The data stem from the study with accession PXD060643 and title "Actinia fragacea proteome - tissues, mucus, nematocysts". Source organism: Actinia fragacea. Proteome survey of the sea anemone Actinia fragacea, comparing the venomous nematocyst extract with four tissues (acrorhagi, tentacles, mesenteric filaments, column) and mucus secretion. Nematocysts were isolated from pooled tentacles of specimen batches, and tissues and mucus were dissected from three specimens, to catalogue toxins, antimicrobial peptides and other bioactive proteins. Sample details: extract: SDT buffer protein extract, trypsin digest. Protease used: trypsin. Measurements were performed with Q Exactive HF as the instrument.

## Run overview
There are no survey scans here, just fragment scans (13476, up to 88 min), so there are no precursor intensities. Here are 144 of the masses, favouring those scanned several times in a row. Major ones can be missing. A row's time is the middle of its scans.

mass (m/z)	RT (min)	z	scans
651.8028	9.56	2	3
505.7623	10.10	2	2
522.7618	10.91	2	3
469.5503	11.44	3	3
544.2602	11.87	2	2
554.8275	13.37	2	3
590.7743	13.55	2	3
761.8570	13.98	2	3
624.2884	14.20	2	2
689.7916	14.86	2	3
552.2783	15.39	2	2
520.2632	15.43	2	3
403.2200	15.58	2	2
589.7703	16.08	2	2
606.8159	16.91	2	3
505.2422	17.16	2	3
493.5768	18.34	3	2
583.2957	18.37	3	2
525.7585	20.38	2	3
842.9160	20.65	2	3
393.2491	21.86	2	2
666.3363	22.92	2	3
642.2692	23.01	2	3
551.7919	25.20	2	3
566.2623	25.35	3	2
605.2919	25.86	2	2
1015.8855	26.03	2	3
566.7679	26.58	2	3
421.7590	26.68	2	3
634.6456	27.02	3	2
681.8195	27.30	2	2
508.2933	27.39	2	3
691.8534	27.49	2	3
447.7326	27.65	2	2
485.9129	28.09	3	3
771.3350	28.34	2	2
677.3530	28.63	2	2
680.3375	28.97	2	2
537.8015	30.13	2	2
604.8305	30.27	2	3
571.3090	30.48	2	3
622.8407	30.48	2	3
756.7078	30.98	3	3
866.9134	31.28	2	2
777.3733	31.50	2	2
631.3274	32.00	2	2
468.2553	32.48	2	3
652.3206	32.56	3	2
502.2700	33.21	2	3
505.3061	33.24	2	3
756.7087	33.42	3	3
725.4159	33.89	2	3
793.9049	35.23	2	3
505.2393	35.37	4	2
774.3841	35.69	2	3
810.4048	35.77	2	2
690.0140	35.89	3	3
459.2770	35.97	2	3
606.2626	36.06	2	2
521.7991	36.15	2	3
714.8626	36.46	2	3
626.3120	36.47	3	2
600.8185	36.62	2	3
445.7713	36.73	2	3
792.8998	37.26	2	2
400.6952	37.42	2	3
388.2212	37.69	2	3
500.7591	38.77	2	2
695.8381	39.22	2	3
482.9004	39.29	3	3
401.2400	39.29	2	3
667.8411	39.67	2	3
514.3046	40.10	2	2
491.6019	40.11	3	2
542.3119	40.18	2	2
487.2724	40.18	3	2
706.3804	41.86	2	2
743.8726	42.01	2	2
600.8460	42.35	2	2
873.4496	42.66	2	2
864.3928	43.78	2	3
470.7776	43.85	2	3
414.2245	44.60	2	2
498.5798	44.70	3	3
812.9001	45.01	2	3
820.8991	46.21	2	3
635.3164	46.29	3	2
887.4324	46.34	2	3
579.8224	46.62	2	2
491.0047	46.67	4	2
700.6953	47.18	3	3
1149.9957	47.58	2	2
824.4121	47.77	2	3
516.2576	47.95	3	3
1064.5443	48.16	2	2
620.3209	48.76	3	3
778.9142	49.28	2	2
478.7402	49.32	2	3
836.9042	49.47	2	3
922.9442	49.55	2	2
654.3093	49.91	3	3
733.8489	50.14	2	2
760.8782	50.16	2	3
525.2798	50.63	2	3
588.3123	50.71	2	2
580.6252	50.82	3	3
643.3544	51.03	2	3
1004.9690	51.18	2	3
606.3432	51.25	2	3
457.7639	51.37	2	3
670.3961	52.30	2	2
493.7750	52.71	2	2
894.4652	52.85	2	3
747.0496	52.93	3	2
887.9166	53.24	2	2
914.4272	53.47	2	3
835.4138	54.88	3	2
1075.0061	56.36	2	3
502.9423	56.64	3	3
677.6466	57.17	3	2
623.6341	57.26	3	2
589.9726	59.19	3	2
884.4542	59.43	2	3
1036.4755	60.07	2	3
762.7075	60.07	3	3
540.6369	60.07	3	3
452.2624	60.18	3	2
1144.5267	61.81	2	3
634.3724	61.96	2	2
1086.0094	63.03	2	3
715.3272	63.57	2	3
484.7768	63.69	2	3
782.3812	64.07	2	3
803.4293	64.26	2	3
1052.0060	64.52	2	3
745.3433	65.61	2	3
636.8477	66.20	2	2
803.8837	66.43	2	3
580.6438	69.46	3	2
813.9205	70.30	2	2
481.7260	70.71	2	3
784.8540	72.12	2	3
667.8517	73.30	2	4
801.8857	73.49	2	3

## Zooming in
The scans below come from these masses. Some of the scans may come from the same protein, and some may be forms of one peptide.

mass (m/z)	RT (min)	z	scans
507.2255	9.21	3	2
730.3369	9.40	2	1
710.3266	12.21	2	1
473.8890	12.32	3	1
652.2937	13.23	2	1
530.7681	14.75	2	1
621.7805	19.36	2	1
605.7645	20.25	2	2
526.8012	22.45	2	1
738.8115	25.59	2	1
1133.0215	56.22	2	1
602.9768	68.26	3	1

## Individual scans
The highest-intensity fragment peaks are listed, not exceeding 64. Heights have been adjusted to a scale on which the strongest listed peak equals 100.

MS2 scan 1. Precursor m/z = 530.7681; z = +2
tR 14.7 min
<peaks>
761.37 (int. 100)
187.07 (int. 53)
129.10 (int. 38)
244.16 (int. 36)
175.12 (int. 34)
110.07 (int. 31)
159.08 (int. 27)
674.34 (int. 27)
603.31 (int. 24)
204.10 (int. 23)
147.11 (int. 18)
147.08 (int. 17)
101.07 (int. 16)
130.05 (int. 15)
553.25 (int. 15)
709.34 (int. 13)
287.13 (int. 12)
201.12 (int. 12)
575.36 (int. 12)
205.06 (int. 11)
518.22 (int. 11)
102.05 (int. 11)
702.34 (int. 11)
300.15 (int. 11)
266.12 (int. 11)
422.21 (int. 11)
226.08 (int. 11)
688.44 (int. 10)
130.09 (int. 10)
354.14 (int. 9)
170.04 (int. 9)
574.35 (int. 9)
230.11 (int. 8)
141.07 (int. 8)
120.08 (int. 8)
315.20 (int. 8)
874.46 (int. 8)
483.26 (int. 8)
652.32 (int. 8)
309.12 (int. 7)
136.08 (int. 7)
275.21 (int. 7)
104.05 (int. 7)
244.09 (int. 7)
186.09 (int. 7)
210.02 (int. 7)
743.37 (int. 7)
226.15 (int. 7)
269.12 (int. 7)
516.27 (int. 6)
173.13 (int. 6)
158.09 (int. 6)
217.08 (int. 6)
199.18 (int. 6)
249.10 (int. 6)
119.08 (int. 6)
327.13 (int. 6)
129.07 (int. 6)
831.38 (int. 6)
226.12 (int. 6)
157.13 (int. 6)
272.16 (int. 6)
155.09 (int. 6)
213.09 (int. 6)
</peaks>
ID: DAISASSNAPK
Match confidence: 0.99
Alternatives: n/a
Protein: Acyl-CoA-binding domain-containing protein 6 (LOC116296912, A0A6P8I758, Actinia tenebrosa)
Peaks accounted for:
ion	m/z
y8	761.37
b2	187.07
y1-18	129.10
y2	244.16
a2	159.08
y7	674.34
y6	603.31
y1	147.11
b3	300.15
y1-17	130.09
y3	315.20
y9	874.46
y8-18	743.37
y2-18	226.15
y5	516.27
a3	272.16

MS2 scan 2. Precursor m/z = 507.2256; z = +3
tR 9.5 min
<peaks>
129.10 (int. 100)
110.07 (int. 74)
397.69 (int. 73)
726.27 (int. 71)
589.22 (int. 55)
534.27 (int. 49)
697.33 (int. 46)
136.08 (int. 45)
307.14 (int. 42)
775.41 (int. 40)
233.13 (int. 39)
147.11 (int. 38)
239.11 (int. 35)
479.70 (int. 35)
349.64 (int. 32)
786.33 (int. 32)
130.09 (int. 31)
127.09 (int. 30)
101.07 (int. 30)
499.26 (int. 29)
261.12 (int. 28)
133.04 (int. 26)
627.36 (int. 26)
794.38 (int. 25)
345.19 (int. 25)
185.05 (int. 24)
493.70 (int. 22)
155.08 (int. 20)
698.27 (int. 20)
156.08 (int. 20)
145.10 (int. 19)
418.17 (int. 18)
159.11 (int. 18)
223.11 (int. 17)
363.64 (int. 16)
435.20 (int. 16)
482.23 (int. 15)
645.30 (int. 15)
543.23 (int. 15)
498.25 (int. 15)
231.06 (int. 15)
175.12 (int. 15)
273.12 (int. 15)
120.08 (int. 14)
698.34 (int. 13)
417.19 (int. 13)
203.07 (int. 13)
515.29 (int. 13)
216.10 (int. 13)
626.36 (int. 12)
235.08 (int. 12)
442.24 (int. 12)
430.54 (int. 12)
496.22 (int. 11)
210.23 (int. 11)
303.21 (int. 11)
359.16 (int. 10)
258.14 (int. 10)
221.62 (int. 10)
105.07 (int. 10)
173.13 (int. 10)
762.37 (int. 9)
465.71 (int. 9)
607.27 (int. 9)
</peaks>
ID: no reliable match

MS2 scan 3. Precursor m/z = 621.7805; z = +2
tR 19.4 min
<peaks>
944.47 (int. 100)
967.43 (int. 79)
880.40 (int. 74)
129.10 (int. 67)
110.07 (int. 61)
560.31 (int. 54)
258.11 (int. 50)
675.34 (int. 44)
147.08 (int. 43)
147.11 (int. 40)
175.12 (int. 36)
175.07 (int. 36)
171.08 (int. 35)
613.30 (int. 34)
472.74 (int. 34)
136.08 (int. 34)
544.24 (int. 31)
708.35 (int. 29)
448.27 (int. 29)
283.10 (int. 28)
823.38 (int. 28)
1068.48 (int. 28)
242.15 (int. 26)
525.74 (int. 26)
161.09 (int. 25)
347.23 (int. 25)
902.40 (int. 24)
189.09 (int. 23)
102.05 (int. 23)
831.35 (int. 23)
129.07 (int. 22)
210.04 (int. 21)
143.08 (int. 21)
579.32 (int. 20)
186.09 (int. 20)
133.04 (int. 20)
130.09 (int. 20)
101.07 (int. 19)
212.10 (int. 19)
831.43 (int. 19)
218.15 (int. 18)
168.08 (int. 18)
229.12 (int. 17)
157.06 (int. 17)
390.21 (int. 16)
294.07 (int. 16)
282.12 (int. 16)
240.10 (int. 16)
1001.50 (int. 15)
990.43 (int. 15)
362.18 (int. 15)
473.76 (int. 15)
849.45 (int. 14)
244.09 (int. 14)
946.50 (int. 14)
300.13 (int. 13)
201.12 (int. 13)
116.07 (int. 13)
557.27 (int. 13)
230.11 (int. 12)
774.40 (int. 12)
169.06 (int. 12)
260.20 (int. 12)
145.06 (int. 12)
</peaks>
ID: SSTSGDEMTSLK
Match confidence: 0.99
Alternatives: n/a
Protein: Heat shock protein HSP 90-alpha-like (LOC116301725, A0A6P8IJR4, Actinia tenebrosa)
Peaks accounted for:
ion	m/z
y9	967.43
y8	880.40
y1-18	129.10
b3-18	258.11
a2	147.08
y1	147.11
b2	175.07
y6	708.35
y4	448.27
y7	823.38
y10	1068.48
y10-18^2	525.74
y3	347.23
immonium E	102.05
y5	579.32
y1-17	130.09
b2-18	157.06
y2	260.20

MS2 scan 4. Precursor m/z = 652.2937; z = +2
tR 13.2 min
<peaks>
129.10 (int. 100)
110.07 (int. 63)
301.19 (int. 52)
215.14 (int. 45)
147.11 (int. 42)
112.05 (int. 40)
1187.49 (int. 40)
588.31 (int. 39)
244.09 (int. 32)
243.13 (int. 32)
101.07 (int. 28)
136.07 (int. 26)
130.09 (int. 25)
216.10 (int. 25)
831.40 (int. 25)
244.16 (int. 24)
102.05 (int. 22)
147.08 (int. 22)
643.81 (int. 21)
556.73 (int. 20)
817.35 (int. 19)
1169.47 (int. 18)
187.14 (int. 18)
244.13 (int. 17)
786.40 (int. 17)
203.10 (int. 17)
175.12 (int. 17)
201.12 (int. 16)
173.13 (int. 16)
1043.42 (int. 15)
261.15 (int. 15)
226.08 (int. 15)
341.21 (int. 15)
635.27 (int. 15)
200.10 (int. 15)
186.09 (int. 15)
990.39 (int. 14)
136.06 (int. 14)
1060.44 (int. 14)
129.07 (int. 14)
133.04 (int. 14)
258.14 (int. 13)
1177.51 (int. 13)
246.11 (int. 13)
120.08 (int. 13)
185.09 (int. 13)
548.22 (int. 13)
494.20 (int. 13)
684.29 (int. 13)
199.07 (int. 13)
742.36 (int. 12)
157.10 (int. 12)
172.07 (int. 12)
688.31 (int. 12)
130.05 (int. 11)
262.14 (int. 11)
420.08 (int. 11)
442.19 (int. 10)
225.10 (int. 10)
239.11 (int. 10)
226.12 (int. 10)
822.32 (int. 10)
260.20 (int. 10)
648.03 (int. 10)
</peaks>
ID: LENEEEEEPGK picked at isotope +1
Match confidence: 0.99
Alternatives: n/a
Protein: Uncharacterized protein LOC116303313 (LOC116303313, A0A6P8IQZ6, Actinia tenebrosa)
Peaks accounted for:
ion	m/z
y1-18	129.10
y3	301.19
a2	215.14
y1	147.11
b2	243.13
y1-17	130.09
immonium E	102.05
y7	817.35
y9-17	1043.42
y9	1060.44
y6	688.31

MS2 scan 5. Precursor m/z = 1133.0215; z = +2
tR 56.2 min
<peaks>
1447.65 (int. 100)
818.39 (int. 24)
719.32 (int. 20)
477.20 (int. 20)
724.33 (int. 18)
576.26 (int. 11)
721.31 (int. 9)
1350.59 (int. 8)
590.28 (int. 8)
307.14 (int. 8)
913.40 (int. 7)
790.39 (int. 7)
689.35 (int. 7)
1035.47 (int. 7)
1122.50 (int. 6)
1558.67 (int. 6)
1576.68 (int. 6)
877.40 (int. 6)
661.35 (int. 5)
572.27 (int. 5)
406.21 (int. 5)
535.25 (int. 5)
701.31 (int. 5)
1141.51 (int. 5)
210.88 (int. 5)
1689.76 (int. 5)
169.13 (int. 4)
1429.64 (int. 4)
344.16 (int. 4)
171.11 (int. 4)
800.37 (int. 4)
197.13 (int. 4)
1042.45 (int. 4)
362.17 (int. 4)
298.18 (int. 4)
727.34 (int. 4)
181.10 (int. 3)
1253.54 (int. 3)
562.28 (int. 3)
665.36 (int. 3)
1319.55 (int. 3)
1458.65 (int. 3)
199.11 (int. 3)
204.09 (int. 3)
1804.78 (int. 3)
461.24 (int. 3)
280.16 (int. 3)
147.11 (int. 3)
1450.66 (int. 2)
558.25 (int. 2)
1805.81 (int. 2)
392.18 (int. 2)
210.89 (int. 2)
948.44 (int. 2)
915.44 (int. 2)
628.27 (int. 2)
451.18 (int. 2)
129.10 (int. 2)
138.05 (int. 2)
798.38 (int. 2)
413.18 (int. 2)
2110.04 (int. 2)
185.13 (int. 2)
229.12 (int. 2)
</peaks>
ID: VPTYDLEPPMSSAGVADEVC(+57.02)K
Match confidence: 0.99
Alternatives: n/a
Protein: 2,3-bisphosphoglycerate-independent phosphoglycerate mutase (LOC116302246, A0A6P8IKM3, Actinia tenebrosa)
Peaks accounted for:
ion	m/z
y14	1447.65
b7	818.39
internal PTYDLE	719.32
internal PTYD	477.20
y14^2	724.33
b5	576.26
y6	721.31
y13	1350.59
internal PTYDL	590.28
y2	307.14
a7	790.39
b6	689.35
y10	1035.47
y11	1122.50
y15-18	1558.67
y15	1576.68
y8	877.40
a6	661.35
y3	406.21
y4	535.25
y16	1689.76
a2	169.13
y14-18	1429.64
internal PTY-18	344.16
internal VA	171.11
b7-18	800.37
b2	197.13
internal PTY	362.17
b3	298.18
internal PT-18	181.10
y12	1253.54
internal PT	199.11
y17	1804.78
b4	461.24
b3-18	280.16
y1	147.11
b5-18	558.25
internal YDL	392.18
y9	948.44
b8	915.44
y1-18	129.10
internal PPMS	413.18
internal DL	229.12

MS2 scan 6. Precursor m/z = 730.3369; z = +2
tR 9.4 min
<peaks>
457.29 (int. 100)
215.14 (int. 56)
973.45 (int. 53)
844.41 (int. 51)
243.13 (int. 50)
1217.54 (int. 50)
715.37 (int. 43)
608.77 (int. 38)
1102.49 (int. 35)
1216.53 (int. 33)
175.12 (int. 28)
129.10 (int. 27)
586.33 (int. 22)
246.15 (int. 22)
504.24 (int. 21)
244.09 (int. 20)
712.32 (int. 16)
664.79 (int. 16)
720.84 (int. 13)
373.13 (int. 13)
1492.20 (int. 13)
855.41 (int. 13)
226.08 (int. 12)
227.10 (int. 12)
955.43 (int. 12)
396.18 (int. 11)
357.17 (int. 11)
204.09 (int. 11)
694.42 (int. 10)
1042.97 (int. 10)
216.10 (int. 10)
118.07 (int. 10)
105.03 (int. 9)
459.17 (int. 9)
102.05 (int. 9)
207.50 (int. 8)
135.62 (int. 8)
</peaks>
ID: LENEEEEEPGKR picked at isotope +1
Match confidence: 0.90
Alternatives: n/a
Protein: Uncharacterized protein LOC116303313 (LOC116303313, A0A6P8IQZ6, Actinia tenebrosa)
Peaks accounted for:
ion	m/z
y4	457.29
a2	215.14
y8	973.45
y7	844.41
b2	243.13
y6	715.37
y10^2	608.77
y9	1102.49
y10	1216.53
y1	175.12
y5	586.33
internal EN	244.09
internal ENE	373.13
internal EN-18	226.08
internal EP	227.10
y8-18	955.43
b3	357.17
internal EN-28	216.10
immonium E	102.05

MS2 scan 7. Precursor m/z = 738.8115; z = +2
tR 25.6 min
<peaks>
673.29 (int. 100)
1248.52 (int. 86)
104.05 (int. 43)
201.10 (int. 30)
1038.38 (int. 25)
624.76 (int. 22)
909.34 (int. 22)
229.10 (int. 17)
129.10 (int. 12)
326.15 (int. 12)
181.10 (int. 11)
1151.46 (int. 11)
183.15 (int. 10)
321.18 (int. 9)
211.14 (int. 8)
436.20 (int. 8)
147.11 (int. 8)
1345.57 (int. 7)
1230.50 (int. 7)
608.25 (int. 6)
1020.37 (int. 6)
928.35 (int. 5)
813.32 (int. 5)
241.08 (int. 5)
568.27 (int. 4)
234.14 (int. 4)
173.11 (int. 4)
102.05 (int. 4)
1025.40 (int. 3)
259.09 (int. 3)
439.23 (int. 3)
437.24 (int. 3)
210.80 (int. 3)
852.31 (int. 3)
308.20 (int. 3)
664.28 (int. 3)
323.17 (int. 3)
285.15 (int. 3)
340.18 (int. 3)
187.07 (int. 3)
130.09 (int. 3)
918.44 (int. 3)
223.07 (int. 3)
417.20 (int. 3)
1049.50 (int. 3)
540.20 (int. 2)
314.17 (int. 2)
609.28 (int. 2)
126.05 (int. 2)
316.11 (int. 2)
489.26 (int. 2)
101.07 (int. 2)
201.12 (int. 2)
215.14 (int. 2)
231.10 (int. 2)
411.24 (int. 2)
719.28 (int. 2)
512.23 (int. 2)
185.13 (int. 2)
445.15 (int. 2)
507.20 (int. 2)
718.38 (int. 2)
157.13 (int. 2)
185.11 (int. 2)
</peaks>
ID: MPPLEGDEGDDSSK
Match confidence: 0.99
Alternatives: n/a
Protein: Heat shock protein HSP 90-alpha-like (LOC116301725, A0A6P8IJR4, Actinia tenebrosa)
Peaks accounted for:
ion	m/z
y13^2	673.29
y12	1248.52
immonium M	104.05
a2	201.10
y10	1038.38
y12^2	624.76
y9	909.34
b2	229.10
y1-18	129.10
b3	326.15
y11	1151.46
internal PL-28	183.15
y3	321.18
internal PL	211.14
y4	436.20
y1	147.11
y13	1345.57
y12-18	1230.50
y6	608.25
y10-18	1020.37
b5	568.27
y2	234.14
immonium E	102.05
b4	439.23
internal PPLE	437.24
y8	852.31
internal PPL	308.20
y13-18^2	664.28
internal PLE	340.18
internal EG	187.07
y1-17	130.09
internal PPLEGD	609.28
a4	411.24
y7-18	719.28
internal PLEGD	512.23

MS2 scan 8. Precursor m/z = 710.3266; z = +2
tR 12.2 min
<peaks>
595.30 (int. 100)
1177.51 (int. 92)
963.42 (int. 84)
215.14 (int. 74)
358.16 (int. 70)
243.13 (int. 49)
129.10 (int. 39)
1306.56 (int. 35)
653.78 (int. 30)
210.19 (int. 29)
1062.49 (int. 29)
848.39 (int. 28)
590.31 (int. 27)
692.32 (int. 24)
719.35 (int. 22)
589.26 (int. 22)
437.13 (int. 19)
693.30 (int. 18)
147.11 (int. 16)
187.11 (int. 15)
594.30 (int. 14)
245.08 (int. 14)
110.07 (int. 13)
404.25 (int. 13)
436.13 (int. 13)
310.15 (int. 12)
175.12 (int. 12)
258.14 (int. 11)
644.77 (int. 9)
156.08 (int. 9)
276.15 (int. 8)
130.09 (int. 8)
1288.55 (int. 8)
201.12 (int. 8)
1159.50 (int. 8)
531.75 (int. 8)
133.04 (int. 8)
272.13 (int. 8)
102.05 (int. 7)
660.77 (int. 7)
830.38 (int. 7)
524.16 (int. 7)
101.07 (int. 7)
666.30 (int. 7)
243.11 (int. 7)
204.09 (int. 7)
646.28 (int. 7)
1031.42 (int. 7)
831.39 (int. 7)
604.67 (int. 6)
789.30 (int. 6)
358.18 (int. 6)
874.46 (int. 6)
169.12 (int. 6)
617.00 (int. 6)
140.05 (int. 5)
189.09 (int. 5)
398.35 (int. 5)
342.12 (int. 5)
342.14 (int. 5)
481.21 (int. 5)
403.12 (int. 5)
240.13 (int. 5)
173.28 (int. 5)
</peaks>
ID: IEDVDEEGEKEK
Match confidence: 0.99
Alternatives: n/a
Protein: Heat shock protein HSP 90-alpha-like (LOC116301725, A0A6P8IJR4, Actinia tenebrosa)
Peaks accounted for:
ion	m/z
y10	1177.51
y8	963.42
a2	215.14
b3	358.16
b2	243.13
y1-18	129.10
y11	1306.56
y11^2	653.78
y9	1062.49
y7	848.39
y5	590.31
y6	719.35
y10^2	589.26
y1	147.11
internal ED	245.08
y3	404.25
y2-18	258.14
y11-18^2	644.77
y2	276.15
y1-17	130.09
y11-18	1288.55
y10-18	1159.50
y9^2	531.75
immonium E	102.05
y7-18	830.38

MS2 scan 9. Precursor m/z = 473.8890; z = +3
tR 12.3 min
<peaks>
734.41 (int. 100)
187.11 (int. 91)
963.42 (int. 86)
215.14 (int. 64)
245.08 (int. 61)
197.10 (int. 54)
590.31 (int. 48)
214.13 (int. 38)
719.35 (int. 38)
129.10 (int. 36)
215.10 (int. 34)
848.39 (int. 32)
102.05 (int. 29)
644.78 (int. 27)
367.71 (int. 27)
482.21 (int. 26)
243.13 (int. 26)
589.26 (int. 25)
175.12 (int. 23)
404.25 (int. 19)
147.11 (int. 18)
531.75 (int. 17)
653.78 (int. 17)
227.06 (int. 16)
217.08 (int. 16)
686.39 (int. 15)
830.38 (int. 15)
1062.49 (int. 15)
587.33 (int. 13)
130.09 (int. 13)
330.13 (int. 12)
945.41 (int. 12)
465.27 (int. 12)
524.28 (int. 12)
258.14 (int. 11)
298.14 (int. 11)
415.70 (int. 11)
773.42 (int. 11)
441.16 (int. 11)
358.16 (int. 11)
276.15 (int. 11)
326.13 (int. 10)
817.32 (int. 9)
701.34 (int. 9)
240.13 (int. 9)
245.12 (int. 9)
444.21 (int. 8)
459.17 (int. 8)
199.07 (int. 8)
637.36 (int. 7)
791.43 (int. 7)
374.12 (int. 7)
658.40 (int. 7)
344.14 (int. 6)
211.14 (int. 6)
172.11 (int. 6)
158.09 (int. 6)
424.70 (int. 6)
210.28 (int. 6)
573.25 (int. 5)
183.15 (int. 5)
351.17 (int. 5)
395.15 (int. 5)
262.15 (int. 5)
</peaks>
Same neutral mass as scan 8, in a different charge state and at about the same time. The peaks in common include scan 8's y5, y6, y7, y8, y9, y9^2, y10^2 and y11^2.
ID: IEDVDEEGEKEK
Match confidence: 0.99
Alternatives: n/a
Protein: Heat shock protein HSP 90-alpha-like (LOC116301725, A0A6P8IJR4, Actinia tenebrosa)
Peaks accounted for:
ion	m/z
internal DV-28	187.11
y8	963.42
a2	215.14
internal ED	245.08
y5	590.31
y6	719.35
y1-18	129.10
internal DV	215.10
y7	848.39
immonium E	102.05
y11-18^2	644.78
y8^2	482.21
b2	243.13
y10^2	589.26
y3	404.25
y1	147.11
y9^2	531.75
y11^2	653.78
internal ED-18	227.06
internal ED-28	217.08
y7-18	830.38
y9	1062.49
y1-17	130.09
internal DVD	330.13
y8-18	945.41
y2-18	258.14
y7-18^2	415.70
b3	358.16
y2	276.15
internal EDV-18	326.13
y6-18	701.34
internal EGEK	444.21
internal EDVD	459.17
internal DEE	374.12
internal EDV	344.14
y7^2	424.70
y6-18^2	351.17

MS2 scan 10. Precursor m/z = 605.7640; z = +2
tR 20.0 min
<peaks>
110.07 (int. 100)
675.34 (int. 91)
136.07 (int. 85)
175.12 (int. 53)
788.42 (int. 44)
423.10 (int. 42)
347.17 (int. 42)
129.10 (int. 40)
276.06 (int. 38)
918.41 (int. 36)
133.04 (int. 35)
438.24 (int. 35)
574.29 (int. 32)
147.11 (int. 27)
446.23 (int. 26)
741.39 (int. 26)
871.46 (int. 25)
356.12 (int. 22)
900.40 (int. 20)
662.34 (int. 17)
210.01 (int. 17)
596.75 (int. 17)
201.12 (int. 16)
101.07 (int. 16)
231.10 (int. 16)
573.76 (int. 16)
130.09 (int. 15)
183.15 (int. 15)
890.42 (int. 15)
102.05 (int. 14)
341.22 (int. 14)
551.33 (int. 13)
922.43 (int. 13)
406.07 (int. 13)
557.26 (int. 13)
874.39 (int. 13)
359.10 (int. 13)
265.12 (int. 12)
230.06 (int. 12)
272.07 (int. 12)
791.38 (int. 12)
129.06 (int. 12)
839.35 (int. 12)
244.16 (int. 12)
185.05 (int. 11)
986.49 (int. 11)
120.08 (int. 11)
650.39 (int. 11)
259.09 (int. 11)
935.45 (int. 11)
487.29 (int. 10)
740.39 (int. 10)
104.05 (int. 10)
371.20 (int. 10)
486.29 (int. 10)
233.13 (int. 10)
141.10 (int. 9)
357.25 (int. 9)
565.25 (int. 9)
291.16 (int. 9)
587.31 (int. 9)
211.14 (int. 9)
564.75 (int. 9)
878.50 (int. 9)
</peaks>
ID: QC(+57.02)METGLESR
Match confidence: 0.90
Alternatives: n/a
Protein: Uncharacterized protein LOC116303313 (LOC116303313, A0A6P8IQZ6, Actinia tenebrosa)
Peaks accounted for:
ion	m/z
y1	175.12
immonium C(cam)	133.04
y6	662.34
prec-18^2	596.75
a1	101.07
immonium E	102.05
y8	922.43
b2-17	272.07
y7	791.38
immonium M	104.05

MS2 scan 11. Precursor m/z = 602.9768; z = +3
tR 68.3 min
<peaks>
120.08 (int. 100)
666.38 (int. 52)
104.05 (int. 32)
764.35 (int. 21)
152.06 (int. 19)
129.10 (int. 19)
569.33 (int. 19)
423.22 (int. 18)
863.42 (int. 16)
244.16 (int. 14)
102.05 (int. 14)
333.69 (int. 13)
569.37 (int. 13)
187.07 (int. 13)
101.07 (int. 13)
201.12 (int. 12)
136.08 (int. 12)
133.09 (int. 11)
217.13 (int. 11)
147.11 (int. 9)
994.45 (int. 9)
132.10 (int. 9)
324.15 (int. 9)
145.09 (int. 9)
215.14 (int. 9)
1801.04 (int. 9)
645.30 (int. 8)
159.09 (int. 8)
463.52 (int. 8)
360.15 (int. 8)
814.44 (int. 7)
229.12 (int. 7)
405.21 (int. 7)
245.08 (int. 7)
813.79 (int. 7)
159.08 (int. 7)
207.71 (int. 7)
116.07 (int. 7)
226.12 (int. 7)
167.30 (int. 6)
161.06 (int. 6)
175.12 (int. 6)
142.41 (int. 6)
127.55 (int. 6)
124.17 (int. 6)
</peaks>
ID: KEFPFDVMFPPEVPK
Match confidence: 0.98
Alternatives: n/a
Protein: 2,3-bisphosphoglycerate-independent phosphoglycerate mutase (LOC116302246, A0A6P8IKM3, Actinia tenebrosa)
Peaks accounted for:
ion	m/z
immonium F	120.08
y6	666.38
immonium M	104.05
b6	764.35
y1-18	129.10
y5	569.33
internal PPEV	423.22
b7	863.42
y2	244.16
immonium E	102.05
y6^2	333.69
internal EV-28	201.12
y1	147.11
internal PPE	324.15
internal PFD	360.15
internal EV	229.12
b3	405.21

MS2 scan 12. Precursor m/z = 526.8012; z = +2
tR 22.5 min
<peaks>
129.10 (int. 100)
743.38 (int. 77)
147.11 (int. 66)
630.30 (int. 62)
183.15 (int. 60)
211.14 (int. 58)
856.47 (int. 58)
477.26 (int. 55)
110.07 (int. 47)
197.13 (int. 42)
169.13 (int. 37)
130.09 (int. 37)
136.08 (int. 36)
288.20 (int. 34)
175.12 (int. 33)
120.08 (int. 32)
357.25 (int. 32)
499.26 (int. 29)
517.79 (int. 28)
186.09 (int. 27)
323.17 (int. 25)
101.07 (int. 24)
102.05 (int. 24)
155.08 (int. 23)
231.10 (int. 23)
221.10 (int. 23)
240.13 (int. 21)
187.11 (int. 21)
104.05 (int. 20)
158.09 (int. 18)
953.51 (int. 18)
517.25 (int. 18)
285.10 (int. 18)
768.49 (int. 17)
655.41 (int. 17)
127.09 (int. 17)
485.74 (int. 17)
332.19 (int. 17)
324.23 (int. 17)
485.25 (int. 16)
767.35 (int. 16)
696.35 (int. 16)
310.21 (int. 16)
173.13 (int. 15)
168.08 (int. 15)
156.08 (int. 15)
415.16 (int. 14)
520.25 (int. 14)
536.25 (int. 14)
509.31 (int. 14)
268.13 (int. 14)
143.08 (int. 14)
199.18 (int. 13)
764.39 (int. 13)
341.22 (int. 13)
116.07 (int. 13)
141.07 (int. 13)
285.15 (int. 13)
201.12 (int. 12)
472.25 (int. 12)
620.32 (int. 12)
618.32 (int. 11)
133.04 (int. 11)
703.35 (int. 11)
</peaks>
ID: VPLIMTGGHK
Match confidence: 0.95
Alternatives: n/a
Protein: 2,3-bisphosphoglycerate-independent phosphoglycerate mutase (LOC116302246, A0A6P8IKM3, Actinia tenebrosa)
Peaks accounted for:
ion	m/z
y1-18	129.10
y7	743.38
y1	147.11
y6	630.30
y8	856.47
y9^2	477.26
immonium H	110.07
b2	197.13
a2	169.13
y1-17	130.09
y5	499.26
prec-18^2	517.79
immonium M	104.05
y9	953.51
internal PLI	324.23
b3	310.21

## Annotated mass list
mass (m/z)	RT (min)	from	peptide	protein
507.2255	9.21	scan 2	unknown	-
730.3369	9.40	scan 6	LENEEEEEPGKR picked at isotope +1	Uncharacterized protein LOC116303313 (A0A6P8IQZ6)
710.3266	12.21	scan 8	IEDVDEEGEKEK	Heat shock protein HSP 90-alpha-like (A0A6P8IJR4)
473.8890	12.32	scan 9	IEDVDEEGEKEK	Heat shock protein HSP 90-alpha-like (A0A6P8IJR4)
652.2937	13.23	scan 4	LENEEEEEPGK picked at isotope +1	Uncharacterized protein LOC116303313 (A0A6P8IQZ6)
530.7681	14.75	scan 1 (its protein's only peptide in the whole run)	DAISASSNAPK	Acyl-CoA-binding domain-containing protein 6 (A0A6P8I758) (rests on one peptide)
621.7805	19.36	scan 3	SSTSGDEMTSLK	Heat shock protein HSP 90-alpha-like (A0A6P8IJR4)
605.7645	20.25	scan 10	QC(+57.02)METGLESR	Uncharacterized protein LOC116303313 (A0A6P8IQZ6)
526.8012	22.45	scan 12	VPLIMTGGHK	2,3-bisphosphoglycerate-independent phosphoglycerate mutase (A0A6P8IKM3)
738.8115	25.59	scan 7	MPPLEGDEGDDSSK	Heat shock protein HSP 90-alpha-like (A0A6P8IJR4)
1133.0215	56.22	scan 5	VPTYDLEPPMSSAGVADEVC(+57.02)K	2,3-bisphosphoglycerate-independent phosphoglycerate mutase (A0A6P8IKM3)
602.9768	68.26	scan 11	KEFPFDVMFPPEVPK	2,3-bisphosphoglycerate-independent phosphoglycerate mutase (A0A6P8IKM3)

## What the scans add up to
- Scans 3, 7, 8 and 9: 3 peptides of Heat shock protein HSP 90-alpha-like (LOC116301725, A0A6P8IJR4, Actinia tenebrosa). These scans cover residues 256-267, 461-472 and 710-723 of its 728 residues.
- Scans 4, 6 and 10: 3 peptides of Uncharacterized protein LOC116303313 (LOC116303313, A0A6P8IQZ6, Actinia tenebrosa). These scans cover residues 89-98 and 102-113 of its 190 residues.
- Scans 5, 11 and 12: 3 peptides of 2,3-bisphosphoglycerate-independent phosphoglycerate mutase (LOC116302246, A0A6P8IKM3, Actinia tenebrosa). These scans cover residues 302-316, 367-387 and 469-478 of its 515 residues.